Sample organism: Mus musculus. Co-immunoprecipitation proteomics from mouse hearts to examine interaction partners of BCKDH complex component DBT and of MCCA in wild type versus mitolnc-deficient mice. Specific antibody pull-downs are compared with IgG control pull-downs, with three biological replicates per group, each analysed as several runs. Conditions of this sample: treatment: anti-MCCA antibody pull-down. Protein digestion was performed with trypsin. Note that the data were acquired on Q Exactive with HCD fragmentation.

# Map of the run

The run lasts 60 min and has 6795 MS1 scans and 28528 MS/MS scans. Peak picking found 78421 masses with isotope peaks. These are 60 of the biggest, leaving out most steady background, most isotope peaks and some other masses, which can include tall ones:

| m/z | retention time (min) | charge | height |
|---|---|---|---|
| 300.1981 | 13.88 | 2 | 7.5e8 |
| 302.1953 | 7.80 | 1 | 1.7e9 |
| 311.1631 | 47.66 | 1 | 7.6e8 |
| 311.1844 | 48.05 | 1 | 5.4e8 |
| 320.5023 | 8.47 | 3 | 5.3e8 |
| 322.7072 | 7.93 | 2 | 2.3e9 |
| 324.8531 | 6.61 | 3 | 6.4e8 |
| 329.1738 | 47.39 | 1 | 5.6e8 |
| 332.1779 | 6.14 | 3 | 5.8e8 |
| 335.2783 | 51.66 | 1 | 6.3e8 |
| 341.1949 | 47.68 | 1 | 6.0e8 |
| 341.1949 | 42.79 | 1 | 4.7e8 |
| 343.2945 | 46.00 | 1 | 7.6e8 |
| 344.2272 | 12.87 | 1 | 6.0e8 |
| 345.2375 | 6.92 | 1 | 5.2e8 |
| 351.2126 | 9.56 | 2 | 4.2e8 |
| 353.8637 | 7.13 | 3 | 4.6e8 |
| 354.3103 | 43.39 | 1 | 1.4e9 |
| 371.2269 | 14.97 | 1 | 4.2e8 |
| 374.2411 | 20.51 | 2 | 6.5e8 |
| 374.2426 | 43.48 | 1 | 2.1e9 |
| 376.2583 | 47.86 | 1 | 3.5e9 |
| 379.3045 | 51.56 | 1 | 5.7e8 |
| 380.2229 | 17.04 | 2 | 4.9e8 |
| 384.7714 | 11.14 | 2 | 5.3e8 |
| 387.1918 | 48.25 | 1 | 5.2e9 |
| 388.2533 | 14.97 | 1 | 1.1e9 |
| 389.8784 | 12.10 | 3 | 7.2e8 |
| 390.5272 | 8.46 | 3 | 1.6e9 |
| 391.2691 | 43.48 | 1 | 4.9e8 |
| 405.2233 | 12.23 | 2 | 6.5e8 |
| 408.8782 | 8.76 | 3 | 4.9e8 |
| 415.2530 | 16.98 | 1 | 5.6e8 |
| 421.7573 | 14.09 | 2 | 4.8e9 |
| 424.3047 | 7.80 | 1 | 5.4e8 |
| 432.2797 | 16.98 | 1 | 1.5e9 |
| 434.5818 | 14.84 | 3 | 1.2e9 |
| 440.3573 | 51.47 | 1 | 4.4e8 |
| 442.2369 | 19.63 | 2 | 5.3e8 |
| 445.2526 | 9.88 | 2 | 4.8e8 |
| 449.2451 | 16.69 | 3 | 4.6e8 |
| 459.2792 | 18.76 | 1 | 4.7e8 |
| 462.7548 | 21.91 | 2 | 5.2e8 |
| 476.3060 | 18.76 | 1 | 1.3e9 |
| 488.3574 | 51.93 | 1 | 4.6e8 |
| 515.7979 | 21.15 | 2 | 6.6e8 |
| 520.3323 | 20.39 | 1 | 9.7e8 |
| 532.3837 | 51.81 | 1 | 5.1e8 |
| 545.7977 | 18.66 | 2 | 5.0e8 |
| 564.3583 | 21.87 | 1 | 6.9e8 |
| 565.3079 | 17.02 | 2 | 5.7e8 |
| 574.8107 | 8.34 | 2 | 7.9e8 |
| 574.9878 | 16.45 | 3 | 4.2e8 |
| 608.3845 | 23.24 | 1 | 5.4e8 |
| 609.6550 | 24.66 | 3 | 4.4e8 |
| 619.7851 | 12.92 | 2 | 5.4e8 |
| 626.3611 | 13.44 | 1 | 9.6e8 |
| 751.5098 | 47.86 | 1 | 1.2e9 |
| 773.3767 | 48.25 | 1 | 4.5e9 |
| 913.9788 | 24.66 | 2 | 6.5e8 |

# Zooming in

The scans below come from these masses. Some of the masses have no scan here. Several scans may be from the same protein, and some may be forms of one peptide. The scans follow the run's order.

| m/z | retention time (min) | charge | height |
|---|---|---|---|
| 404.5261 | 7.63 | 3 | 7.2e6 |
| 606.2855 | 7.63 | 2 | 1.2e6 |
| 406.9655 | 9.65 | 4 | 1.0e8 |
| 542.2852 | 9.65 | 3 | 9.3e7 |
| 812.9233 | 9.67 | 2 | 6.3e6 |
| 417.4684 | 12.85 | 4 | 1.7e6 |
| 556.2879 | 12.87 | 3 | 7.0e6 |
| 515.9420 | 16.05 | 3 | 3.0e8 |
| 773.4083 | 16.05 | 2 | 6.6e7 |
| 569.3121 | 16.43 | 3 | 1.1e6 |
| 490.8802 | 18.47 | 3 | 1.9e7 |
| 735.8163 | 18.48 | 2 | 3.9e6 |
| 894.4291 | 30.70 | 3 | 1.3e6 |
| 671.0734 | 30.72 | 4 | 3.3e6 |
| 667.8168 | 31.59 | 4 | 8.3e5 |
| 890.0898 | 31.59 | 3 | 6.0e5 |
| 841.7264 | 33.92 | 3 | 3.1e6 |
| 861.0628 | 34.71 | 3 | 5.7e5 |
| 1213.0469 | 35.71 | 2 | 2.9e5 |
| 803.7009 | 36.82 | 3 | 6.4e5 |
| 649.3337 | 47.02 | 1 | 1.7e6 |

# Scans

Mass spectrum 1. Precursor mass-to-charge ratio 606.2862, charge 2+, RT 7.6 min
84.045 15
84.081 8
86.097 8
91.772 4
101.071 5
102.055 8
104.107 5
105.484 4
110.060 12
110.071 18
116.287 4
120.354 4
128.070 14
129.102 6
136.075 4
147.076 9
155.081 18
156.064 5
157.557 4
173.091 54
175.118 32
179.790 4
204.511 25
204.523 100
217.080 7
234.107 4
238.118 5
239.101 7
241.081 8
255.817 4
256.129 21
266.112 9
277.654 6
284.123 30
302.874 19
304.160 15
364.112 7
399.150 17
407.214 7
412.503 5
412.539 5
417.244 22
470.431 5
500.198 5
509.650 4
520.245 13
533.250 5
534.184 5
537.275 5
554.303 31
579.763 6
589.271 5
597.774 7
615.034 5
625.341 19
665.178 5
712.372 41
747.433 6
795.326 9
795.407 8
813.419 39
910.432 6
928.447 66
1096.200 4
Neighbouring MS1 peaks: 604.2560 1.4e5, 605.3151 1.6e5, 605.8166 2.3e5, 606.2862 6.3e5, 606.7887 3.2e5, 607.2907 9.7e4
Fragment ions:
y1 +R	175.118
y2 +E	304.160
y3 +L	417.244
y4 +H	554.303
y5 +A	625.341
y6 +S	712.372
y7 +T	813.419
y7 2+	407.214
y8 +D	928.447
b1 +[+26.0157]-E	156.064
b2 +Q	284.123
b3 +D	399.150
b4 +T	500.198
b7 +SAH	795.326
y4-NH3	537.275
y7-H2O	795.407
y8-H2O	910.432
y9-NH3 2+	520.245
b2-H2O	266.112
a1	128.070
a2	256.129
p-NH3 2+	597.774
internal DT	217.080
immonium E-H2O	84.045
immonium L/I	86.097
immonium Q	101.071
immonium E	102.055
immonium H	110.071
Candidates, best first:
* [+26.0157]-EQDTSAHLER (very likely)
Protein: Myosin-6 (Myh6, Q02566) (or a close relative)

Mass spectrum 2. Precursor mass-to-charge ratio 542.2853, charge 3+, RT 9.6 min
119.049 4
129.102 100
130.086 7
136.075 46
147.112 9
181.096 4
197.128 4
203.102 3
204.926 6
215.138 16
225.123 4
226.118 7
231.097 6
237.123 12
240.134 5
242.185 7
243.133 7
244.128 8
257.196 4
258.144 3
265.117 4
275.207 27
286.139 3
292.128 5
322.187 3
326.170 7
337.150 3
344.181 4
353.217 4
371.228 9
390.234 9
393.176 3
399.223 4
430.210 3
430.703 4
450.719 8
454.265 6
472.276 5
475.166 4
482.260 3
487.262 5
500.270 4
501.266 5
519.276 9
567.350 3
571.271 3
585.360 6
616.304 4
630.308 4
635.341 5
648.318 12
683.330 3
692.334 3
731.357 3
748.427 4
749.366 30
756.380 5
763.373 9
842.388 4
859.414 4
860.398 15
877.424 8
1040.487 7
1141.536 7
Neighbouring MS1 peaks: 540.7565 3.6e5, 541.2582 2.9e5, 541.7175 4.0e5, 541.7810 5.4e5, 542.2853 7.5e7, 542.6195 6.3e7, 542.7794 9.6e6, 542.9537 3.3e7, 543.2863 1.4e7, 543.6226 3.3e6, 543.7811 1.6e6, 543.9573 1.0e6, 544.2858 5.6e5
Fragment ions:
y1 +K	147.112
y2 +K	275.207
y3 +D	390.234
y4 +E	519.276
y5 +E	648.318
y6 +T	749.366
y7 +Q	877.424
y8 +Y	1040.487
y9 +T	1141.536
y9 2+	571.271
y11 2+ +EL	692.334
y12 2+ +K	756.380
b2 +IK	242.185
b3 +E	371.228
b5 +LT	585.360
b6 +Y	748.427
y1-H2O	129.102
y1-NH3	130.086
y2-H2O	257.196
y4-H2O	501.266
y5-H2O	630.308
y6-H2O	731.357
y7-H2O	859.414
y7-NH3	860.398
y7-H2O 2+	430.210
y7-NH3 2+	430.703
y11-H2O 2+	683.330
b3-H2O	353.217
b5-H2O	567.350
internal LT-H2O	197.128
internal TE-CO	203.102
internal LT	215.138
internal EL-H2O	225.123
internal TE	231.097
internal TY-CO	237.123
internal KE-H2O	240.134
internal EL	243.133
internal DK	244.128
internal KE	258.144
internal TY	265.117
internal YQ	292.128
internal ELT-H2O	326.170
internal ELT	344.181
internal TYQ	393.176
internal KELT	472.276
internal TEED	475.166
immonium Y	136.075
Candidates, best first:
* IKELTYQTEEDKK (near certain)
Protein: Myosin-6 (Myh6, Q02566)

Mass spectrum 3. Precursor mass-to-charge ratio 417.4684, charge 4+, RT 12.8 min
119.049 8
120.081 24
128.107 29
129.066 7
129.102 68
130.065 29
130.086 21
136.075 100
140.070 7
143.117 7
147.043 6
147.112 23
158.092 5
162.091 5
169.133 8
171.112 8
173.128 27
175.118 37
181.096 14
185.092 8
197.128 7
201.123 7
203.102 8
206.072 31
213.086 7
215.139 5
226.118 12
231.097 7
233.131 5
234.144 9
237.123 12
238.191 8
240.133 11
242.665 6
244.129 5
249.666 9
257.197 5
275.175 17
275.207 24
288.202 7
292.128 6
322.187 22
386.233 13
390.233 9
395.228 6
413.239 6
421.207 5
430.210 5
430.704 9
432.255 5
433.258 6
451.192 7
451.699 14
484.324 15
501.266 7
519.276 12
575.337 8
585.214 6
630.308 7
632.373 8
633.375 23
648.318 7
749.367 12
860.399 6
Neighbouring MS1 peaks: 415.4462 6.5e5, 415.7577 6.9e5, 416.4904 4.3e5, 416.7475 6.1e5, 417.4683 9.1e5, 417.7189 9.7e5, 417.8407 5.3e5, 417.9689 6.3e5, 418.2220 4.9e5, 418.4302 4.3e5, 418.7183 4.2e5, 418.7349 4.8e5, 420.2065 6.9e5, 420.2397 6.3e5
Against scan 2, this peptide measures about 42.01 Da heavier. Recurring here: scan 2's y1, y2, y3, y4, y5 and y6. Shifted by that mass: that scan's b3 to 413.239.
Fragment ions:
y1 +K	147.112
y2 +K	275.207
y3 +D	390.233
y4 +E	519.276
y5 +E	648.318
y6 +T	749.367
b3 +[+42.0106]-IKE	413.239
y1-H2O	129.102
y1-NH3	130.086
y2-H2O	257.197
y4-H2O	501.266
y5-H2O	630.308
y7-NH3	860.399
y7-H2O 2+	430.210
y7-NH3 2+	430.704
b3-H2O	395.228
a1	128.107
immonium Y	136.075
Candidates, best first:
* [+42.0106]-IKELTYQTEEDKK (very likely)
Protein: Myosin-6 (Myh6, Q02566)

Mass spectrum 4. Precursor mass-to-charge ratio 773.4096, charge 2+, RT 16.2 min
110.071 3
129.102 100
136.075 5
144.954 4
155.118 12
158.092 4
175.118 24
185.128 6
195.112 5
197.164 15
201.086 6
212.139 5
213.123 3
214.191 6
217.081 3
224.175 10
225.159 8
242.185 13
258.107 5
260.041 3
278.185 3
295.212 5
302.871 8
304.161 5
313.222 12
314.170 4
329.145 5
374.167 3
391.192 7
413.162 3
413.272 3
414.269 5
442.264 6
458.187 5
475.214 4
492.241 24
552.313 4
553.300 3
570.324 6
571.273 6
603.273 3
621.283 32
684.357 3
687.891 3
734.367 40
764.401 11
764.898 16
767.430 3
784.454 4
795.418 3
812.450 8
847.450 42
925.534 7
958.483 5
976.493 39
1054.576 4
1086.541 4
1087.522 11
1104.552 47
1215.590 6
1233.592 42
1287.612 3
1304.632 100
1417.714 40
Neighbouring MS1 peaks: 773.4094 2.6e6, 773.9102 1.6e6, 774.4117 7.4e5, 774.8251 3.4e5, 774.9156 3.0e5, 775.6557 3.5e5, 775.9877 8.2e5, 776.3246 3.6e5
Fragment ions:
y1 +R	175.118
y2 +E	304.161
y3 +S	391.192
y4 +T	492.241
y5 +E	621.283
y6 +I	734.367
y7 +L	847.450
y8 +E	976.493
y9 +Q	1104.552
y10 +E	1233.592
y11 +A	1304.632
y12 +L	1417.714
b2 +KL	242.185
b3 +A	313.222
b4 +E	442.264
b5 +Q	570.324
b7 +EL	812.450
b8 +I	925.534
b9 +E	1054.576
y1-NH3	158.092
y3-NH3	374.167
y4-NH3	475.214
y5-H2O	603.273
y8-H2O	958.483
y9-H2O	1086.541
y9-NH3	1087.522
y10-H2O	1215.590
y11-NH3	1287.612
b2-H2O	224.175
b2-NH3	225.159
b3-H2O	295.212
b5-H2O	552.313
b5-NH3	553.300
b7-NH3	795.418
a2	214.191
a4	414.269
a7	784.454
p-H2O 2+	764.401
p-NH3 2+	764.898
internal LA	185.128
internal AE	201.086
internal SE	217.081
internal EQ	258.107
internal LAE	314.170
internal AEQ	329.145
internal AEQE	458.187
Candidates, best first:
* KLAEQELIETSER (near certain)
Protein: Myosin-6 (Myh6, Q02566) (or a close relative)

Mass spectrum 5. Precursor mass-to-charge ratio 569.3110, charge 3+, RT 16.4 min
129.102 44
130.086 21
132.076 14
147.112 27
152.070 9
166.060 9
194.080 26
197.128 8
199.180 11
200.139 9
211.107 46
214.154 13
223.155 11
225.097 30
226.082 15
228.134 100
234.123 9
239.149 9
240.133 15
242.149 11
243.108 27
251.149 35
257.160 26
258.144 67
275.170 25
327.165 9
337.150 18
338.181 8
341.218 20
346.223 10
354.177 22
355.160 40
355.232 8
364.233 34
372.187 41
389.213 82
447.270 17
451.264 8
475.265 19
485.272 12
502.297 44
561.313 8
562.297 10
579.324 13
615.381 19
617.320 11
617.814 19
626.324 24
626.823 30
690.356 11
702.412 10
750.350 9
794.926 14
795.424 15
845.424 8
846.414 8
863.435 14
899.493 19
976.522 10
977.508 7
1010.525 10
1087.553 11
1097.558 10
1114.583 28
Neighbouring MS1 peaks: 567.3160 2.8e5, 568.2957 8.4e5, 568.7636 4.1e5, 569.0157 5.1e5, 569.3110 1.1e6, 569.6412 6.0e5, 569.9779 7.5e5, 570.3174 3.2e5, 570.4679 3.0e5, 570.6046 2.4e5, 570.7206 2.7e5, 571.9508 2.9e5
Fragment ions:
y1 +K	147.112
y2 +Q	275.170
y3 +N	389.213
y4 +I	502.297
y5 +L	615.381
y6 +S	702.412
b2 +VQ	228.134
b3 +L	341.218
y1-H2O	129.102
y1-NH3	130.086
y2-H2O	257.160
y2-NH3	258.144
y3-NH3	372.187
y4-NH3	485.272
y8-H2O	899.493
y9-H2O	1010.525
y10-H2O	1097.558
y11-H2O 2+	617.814
y14-H2O 2+	794.926
b2-NH3	211.107
a2	200.139
internal QL-CO	214.154
internal LH-CO	223.155
internal HS	225.097
internal Q[-17.0265]N	226.082
internal QL	242.149
internal NQ	243.108
internal LH	251.149
internal LHS	338.181
internal QLL	355.232
internal LLH	364.233
internal LLHS	451.264
y14-H2O 2+ isotope	795.424
Candidates, best first:
* VQLLHSQ[-17.0265]NTSLINQK (toss-up)
* VQLLHSQN[-17.0265]TSLINQK (long shot)
Too few site-determining ions to place the modification firmly.
Protein: Myosin-6 (Myh6, Q02566) (or a close relative), if the peptide is right

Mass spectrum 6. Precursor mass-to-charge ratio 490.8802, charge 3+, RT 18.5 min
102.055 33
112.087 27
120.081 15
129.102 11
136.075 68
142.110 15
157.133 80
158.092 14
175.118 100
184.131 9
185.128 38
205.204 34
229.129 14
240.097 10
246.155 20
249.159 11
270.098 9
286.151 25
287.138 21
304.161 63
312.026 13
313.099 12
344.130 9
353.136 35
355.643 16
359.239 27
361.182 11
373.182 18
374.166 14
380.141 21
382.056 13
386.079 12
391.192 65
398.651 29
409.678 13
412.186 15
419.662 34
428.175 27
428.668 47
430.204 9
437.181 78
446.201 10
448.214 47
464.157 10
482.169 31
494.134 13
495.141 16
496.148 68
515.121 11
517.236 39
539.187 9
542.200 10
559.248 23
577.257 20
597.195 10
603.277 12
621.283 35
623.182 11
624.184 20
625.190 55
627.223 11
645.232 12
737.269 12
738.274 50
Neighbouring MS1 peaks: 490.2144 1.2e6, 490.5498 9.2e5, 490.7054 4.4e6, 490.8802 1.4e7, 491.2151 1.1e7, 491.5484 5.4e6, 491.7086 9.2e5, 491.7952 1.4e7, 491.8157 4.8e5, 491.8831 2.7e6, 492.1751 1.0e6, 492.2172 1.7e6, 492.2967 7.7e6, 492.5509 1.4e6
Relative to scan 4, this peptide measures about 75.19 Da lighter. Recurring here: that scan's y1, y2, y3 and y5. Shifted by that mass: scan 4's b5 to 495.141 (b4 here), b7 to 737.269 (b6 here).
Fragment ions:
y1 +R	175.118
y2 +E	304.161
y3 +S	391.192
y5 +ET	621.283
b2 +LA	185.128
b4 +E[+52.9115]Q	495.141
b5 +E	624.184
b6 +L	737.269
y1-NH3	158.092
y2-H2O	286.151
y2-NH3	287.138
y3-H2O	373.182
y3-NH3	374.166
y5-H2O	603.277
a2	157.133
internal AE[+52.9115]Q	382.056
immonium E	102.055
immonium R-NH3	112.087
Candidates, best first:
* LAEQELIETSER plus an iron(III) ion in place of three protons (+52.911 Da), site not determined (very likely)
Protein: Myosin-6 (Myh6, Q02566) (or a close relative)

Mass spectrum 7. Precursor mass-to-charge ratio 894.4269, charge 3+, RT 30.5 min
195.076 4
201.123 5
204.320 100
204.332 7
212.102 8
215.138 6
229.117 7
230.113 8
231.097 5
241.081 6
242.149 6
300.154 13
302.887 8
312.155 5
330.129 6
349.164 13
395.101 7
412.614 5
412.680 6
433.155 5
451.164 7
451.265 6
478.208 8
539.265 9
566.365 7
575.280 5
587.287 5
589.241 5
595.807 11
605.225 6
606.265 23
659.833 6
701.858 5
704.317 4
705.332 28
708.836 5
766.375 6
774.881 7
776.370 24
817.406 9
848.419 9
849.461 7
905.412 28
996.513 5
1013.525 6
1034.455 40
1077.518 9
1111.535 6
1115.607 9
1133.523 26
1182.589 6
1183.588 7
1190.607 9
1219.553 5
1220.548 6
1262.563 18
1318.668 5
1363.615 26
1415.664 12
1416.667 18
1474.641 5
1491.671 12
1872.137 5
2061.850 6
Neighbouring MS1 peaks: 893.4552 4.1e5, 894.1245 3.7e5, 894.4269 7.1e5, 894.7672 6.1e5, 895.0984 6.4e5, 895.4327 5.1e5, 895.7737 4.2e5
Fragment ions:
y2 +C[+57.0215]R[+14.0157]	349.164
y3 +E	478.208
y4 +Q	606.265
y5 +V	705.332
y6 +A	776.370
y7 +E	905.412
y8 +E	1034.455
y9 +V	1133.523
y10 +E	1262.563
y11 +T	1363.615
y12 +Q	1491.671
b7	848.419
b9 +TQ	1077.518
b9 2+	539.265
b10 +L	1190.607
b10 2+	595.807
b11 +Q	1318.668
b11 2+	659.833
b13 2+ +TE	774.881
y3-NH3 2+	231.097
y4-NH3	589.241
y12-NH3	1474.641
b9-CH4SO	1013.525
b13-NH3 2+	766.375
internal DL-CO	201.123
internal TQ-H2O	212.102
internal LT	215.138
internal DL	229.117
internal TQ	230.113
internal QL	242.149
internal EAV	300.154
internal EEA	330.129
Candidates, best first:
* KKM[+15.9949]ESDLTQLQTEVEEAVQEC[+57.0215]R[+14.0157] (very likely)
Protein: Myosin-6 (Myh6, Q02566)

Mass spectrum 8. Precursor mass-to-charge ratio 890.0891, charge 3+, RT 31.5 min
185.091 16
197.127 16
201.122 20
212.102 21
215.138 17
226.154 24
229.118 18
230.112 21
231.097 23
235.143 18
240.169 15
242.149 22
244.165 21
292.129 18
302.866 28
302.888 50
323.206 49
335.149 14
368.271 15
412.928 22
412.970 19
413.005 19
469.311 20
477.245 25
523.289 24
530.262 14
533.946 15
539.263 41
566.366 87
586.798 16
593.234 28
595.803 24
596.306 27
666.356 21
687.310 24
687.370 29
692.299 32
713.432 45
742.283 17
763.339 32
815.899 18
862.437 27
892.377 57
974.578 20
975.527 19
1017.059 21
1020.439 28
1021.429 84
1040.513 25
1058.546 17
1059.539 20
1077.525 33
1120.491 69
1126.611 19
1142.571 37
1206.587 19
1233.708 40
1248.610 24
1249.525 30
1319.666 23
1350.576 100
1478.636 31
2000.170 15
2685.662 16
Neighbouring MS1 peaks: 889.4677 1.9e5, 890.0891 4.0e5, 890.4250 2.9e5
Compared with scan 7, this peptide measures about 13.01 Da lighter. Shared peaks include scan 7's b9, b9 2+ and b10 2+. Moved by the same mass: scan 7's y6 to 763.339, y8 to 1021.429, y9 to 1120.491, y10 to 1249.525, y11 to 1350.576.
Fragment ions:
y2 +C[+57.0215]R	335.149
y4 +Q[+0.9840]E	593.234
y5 +V	692.299
y6 +A	763.339
y7 +E	892.377
y8 +E	1021.429
y9 +V	1120.491
y10 +E	1249.525
y11 +T	1350.576
y12 +Q	1478.636
b9	1077.525
b9 2+	539.263
b10 2+ +L	595.803
b2-NH3	240.169
b9-H2O 2+	530.262
b10-CH4SO	1126.611
b10-H2O 2+	586.798
b14-NH3 2+	815.899
b10 2+ isotope	596.306
Candidates, best first:
* KKM[+15.9949]ESDLTQLQTEVEEAVQ[+0.9840]EC[+57.0215]R (very likely)
Protein: Myosin-6 (Myh6, Q02566)

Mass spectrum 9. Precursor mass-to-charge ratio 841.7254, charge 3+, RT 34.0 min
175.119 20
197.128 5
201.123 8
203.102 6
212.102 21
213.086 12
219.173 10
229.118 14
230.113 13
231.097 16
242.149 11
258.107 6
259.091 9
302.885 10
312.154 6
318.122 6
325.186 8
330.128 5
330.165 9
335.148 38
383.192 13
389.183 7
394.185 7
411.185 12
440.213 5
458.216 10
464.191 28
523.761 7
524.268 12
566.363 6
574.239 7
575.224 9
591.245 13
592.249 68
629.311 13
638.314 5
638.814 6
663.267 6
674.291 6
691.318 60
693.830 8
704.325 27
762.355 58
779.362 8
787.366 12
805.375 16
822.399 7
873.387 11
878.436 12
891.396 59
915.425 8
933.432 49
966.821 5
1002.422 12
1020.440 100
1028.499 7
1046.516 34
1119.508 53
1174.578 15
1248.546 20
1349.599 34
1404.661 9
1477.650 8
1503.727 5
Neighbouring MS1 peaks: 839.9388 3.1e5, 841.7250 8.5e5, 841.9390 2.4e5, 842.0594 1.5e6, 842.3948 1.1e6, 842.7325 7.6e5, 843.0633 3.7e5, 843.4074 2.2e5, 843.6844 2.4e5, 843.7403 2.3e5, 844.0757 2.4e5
Fragment ions:
y1 +R	175.119
y2 +C[+57.0215]	335.148
y3 +E	464.191
y4 +Q	592.249
y5 +V	691.318
y6 +A	762.355
y7 +E	891.396
y8 +E	1020.440
y9 +V	1119.508
y10 +E	1248.546
y11 +T	1349.599
y12 +Q	1477.650
b3 +KME	389.183
b5 +SD	591.245
b6 +L	704.325
b7 +T	805.375
b8 +Q	933.432
b9 +L	1046.516
b9 2+	523.761
b10 +Q	1174.578
b11 2+ +T	638.314
b12 +E	1404.661
b13 +V	1503.727
y2-NH3	318.122
y4-H2O	574.239
y4-NH3	575.224
y5-NH3	674.291
y7-H2O	873.387
y8-H2O	1002.422
b7-H2O	787.366
b7-H2O 2+	394.185
b8-H2O	915.425
b9-H2O	1028.499
b11-H2O 2+	629.311
b12-H2O 2+	693.830
internal DL-CO	201.123
internal TE-CO	203.102
internal TQ-H2O	212.102
internal TE-H2O	213.086
internal DL	229.118
internal TQ	230.113
internal TE	231.097
internal QL	242.149
internal QE	258.107
internal EE	259.091
internal DLT-H2O	312.154
internal EEA	330.128
internal DLT	330.165
b11 2+ isotope	638.814
Candidates, best first:
* KMESDLTQLQTEVEEAVQEC[+57.0215]R (near certain)
Protein: Myosin-6 (Myh6, Q02566)

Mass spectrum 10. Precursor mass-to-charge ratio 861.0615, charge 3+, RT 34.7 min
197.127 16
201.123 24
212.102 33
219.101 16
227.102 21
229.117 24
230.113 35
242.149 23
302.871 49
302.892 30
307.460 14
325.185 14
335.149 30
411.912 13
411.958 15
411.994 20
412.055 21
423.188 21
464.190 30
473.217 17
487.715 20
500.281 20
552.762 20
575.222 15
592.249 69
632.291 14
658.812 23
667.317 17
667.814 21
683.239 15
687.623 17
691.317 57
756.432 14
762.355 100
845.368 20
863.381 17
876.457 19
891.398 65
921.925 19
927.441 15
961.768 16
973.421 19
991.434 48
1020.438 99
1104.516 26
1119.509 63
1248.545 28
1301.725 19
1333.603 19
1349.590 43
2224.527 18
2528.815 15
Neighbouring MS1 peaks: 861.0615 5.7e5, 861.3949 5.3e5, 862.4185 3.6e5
Compared with scan 9, the neutral mass is about 58.01 Da heavier. Shared peaks include scan 9's y4, y5, y6, y7, y8, y9, y10 and y11. Shifted by that mass, divided by the ion's charge: scan 9's b7 to 863.381, b8 to 991.434, b9 to 1104.516, b9 2+ to 552.762, b11 2+ to 667.317.
Fragment ions:
y2 +C[+57.0215]R	335.149
y3 +E	464.190
y4 +Q	592.249
y5 +V	691.317
y6 +A	762.355
y7 +E	891.398
y8 +E	1020.438
y9 +V	1119.509
y10 +E	1248.545
y11 +T	1349.590
b7	863.381
b8 +Q	991.434
b9 +L	1104.516
b9 2+	552.762
b11 2+ +QT	667.317
y4-NH3	575.222
b7-H2O	845.368
b7-H2O 2+	423.188
b8-CH4SO	927.441
b8-H2O	973.421
b8-NH3 2+	487.715
b11-NH3 2+	658.812
internal DL-CO	201.123
internal TQ-H2O	212.102
internal DL	229.117
internal TQ	230.113
internal QL	242.149
b11 2+ isotope	667.814
Candidates, best first:
* [+42.0106]-KM[+15.9949]ESDLTQLQTEVEEAVQEC[+57.0215]R (very likely)
Protein: Myosin-6 (Myh6, Q02566)

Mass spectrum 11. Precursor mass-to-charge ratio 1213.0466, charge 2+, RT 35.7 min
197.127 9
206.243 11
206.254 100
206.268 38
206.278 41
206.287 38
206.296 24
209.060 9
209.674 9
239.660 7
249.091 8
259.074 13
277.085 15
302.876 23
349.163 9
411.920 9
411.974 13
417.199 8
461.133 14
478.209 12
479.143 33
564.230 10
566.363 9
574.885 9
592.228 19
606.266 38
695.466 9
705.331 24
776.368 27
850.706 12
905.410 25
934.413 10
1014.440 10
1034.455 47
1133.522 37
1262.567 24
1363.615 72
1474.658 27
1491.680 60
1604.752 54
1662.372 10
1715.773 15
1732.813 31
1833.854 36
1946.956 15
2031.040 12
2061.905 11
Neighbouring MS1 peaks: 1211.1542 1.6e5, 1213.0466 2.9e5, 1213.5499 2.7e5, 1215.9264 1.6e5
Compared with scan 7, this peptide measures about 256.18 Da lighter. The peaks in common include that scan's y5, y6, y7, y8, y9, y10, y11 and y12. Shifted by that mass: scan 7's b7 to 592.228 (b5 here), b10 to 934.413 (b8 here).
Fragment ions:
y2 +C[+57.0215]R[+14.0157]	349.163
y3 +E	478.209
y4 +Q	606.266
y5 +V	705.331
y6 +A	776.368
y7 +E	905.410
y8 +E	1034.455
y9 +V	1133.522
y10 +E	1262.567
y11 +T	1363.615
y12 +Q	1491.680
y13 +L	1604.752
y14 +Q	1732.813
y15 +T	1833.854
y16 +L	1946.956
b2 +M[+15.9949]E	277.085
b4 +SD	479.143
b5 +L	592.228
b8 +TQL	934.413
y12-NH3	1474.658
y14-NH3	1715.773
b2-H2O	259.074
b4-H2O	461.133
a2	249.091
a5	564.230
internal SDLT	417.199
Candidates, best first:
* M[+15.9949]ESDLTQLQTEVEEAVQEC[+57.0215]R[+14.0157] (likely)
* M[+15.9949]ESDLTQLQTEVEEAVQE[+14.0157]C[+57.0215]R (long shot)
Too few site-determining ions to place the modification firmly.
Protein: Myosin-6 (Myh6, Q02566)

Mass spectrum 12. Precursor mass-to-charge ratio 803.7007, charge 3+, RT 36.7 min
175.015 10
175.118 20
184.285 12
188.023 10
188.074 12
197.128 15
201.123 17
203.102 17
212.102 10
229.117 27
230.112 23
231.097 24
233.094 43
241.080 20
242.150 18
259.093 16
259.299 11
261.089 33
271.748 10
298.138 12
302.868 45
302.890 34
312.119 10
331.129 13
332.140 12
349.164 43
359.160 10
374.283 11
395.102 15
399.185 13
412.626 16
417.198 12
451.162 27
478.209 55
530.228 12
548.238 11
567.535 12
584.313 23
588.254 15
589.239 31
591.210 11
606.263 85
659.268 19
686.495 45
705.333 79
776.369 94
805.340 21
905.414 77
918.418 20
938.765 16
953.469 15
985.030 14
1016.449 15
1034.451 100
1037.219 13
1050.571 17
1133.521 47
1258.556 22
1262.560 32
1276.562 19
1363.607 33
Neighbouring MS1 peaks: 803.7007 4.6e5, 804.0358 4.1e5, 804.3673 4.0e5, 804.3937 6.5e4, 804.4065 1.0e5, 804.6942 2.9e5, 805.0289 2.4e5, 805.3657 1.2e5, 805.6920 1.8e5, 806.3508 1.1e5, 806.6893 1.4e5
Compared with scan 7, this peptide measures about 272.18 Da lighter. Recurring here: scan 7's y4, y5, y6, y7, y8, y9, y10 and y11. Moved by the same mass: that scan's b9 to 805.340 (b7 here), b10 to 918.418 (b8 here).
Fragment ions:
y1 +R	175.118
y2 +C[+71.0371]	349.164
y3 +E	478.209
y4 +Q	606.263
y5 +V	705.333
y6 +A	776.369
y7 +E	905.414
y8 +E	1034.451
y9 +V	1133.521
y10 +E	1262.560
y11 +T	1363.607
b2 +ME	261.089
b7	805.340
b8 +L	918.418
b11 +QTE	1276.562
y2-NH3	332.140
y3-NH3 2+	231.097
y4-H2O	588.254
y4-NH3	589.239
y8-H2O	1016.449
b6-H2O	659.268
b11-H2O	1258.556
a2	233.094
internal DL-CO	201.123
internal TQ-H2O	212.102
internal DL	229.117
internal TQ	230.112
internal EE-H2O	241.080
internal QL	242.150
internal EE	259.093
internal SDLT	417.198
Candidates, best first:
* MESDLTQLQTEVEEAVQEC[+71.0371]R (very likely)
Protein: Myosin-6 (Myh6, Q02566)

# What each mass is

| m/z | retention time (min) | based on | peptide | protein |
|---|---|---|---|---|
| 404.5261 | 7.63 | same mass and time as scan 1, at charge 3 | [+26.0157]-EQDTSAHLER | Myh6 (or a close relative) |
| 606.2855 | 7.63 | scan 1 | [+26.0157]-EQDTSAHLER | Myh6 (or a close relative) |
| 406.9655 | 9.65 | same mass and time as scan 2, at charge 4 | IKELTYQTEEDKK | Myh6 |
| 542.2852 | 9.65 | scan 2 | IKELTYQTEEDKK | Myh6 |
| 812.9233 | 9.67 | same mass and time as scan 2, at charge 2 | IKELTYQTEEDKK | Myh6 |
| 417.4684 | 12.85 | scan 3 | [+42.0106]-IKELTYQTEEDKK | Myh6 |
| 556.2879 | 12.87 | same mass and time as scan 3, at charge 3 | [+42.0106]-IKELTYQTEEDKK | Myh6 |
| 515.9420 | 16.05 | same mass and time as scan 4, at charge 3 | KLAEQELIETSER | Myh6 (or a close relative) |
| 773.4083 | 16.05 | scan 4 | KLAEQELIETSER | Myh6 (or a close relative) |
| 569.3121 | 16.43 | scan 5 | VQLLHSQ[-17.0265]NTSLINQK (only a guess) | Myh6 (or a close relative), if the peptide is right |
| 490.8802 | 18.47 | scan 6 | LAEQELIETSER with an iron(III) ion in place of three protons (+52.911 Da) (unlocalised) | Myh6 (or a close relative) |
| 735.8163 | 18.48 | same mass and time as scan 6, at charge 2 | LAEQELIETSER with an iron(III) ion in place of three protons (+52.911 Da) (unlocalised) | Myh6 (or a close relative) |
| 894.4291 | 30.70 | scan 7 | KKM[+15.9949]ESDLTQLQTEVEEAVQEC[+57.0215]R[+14.0157] | Myh6 |
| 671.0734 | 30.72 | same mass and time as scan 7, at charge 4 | KKM[+15.9949]ESDLTQLQTEVEEAVQEC[+57.0215]R[+14.0157] | Myh6 |
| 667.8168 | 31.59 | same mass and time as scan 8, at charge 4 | KKM[+15.9949]ESDLTQLQTEVEEAVQ[+0.9840]EC[+57.0215]R | Myh6 |
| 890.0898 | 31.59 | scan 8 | KKM[+15.9949]ESDLTQLQTEVEEAVQ[+0.9840]EC[+57.0215]R | Myh6 |
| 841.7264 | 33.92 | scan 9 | KMESDLTQLQTEVEEAVQEC[+57.0215]R | Myh6 |
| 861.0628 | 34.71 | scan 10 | [+42.0106]-KM[+15.9949]ESDLTQLQTEVEEAVQEC[+57.0215]R | Myh6 |
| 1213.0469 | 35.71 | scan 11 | M[+15.9949]ESDLTQLQTEVEEAVQEC[+57.0215]R[+14.0157] (site uncertain) | Myh6 |
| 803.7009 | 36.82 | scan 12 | MESDLTQLQTEVEEAVQEC[+71.0371]R | Myh6 |
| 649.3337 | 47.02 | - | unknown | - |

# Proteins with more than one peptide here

- Scans 1, 2, 3, 4, 6, 7, 8, 9, 10, 11 and 12: 7 peptides of Myosin-6 (Myh6, Q02566). These scans cover residues 1702-1714, 1730-1751, 1774-1783 and 1849-1861 of its 1938 residues. 3 of the peptides could also come from a close relative. Scan 5 may belong here too.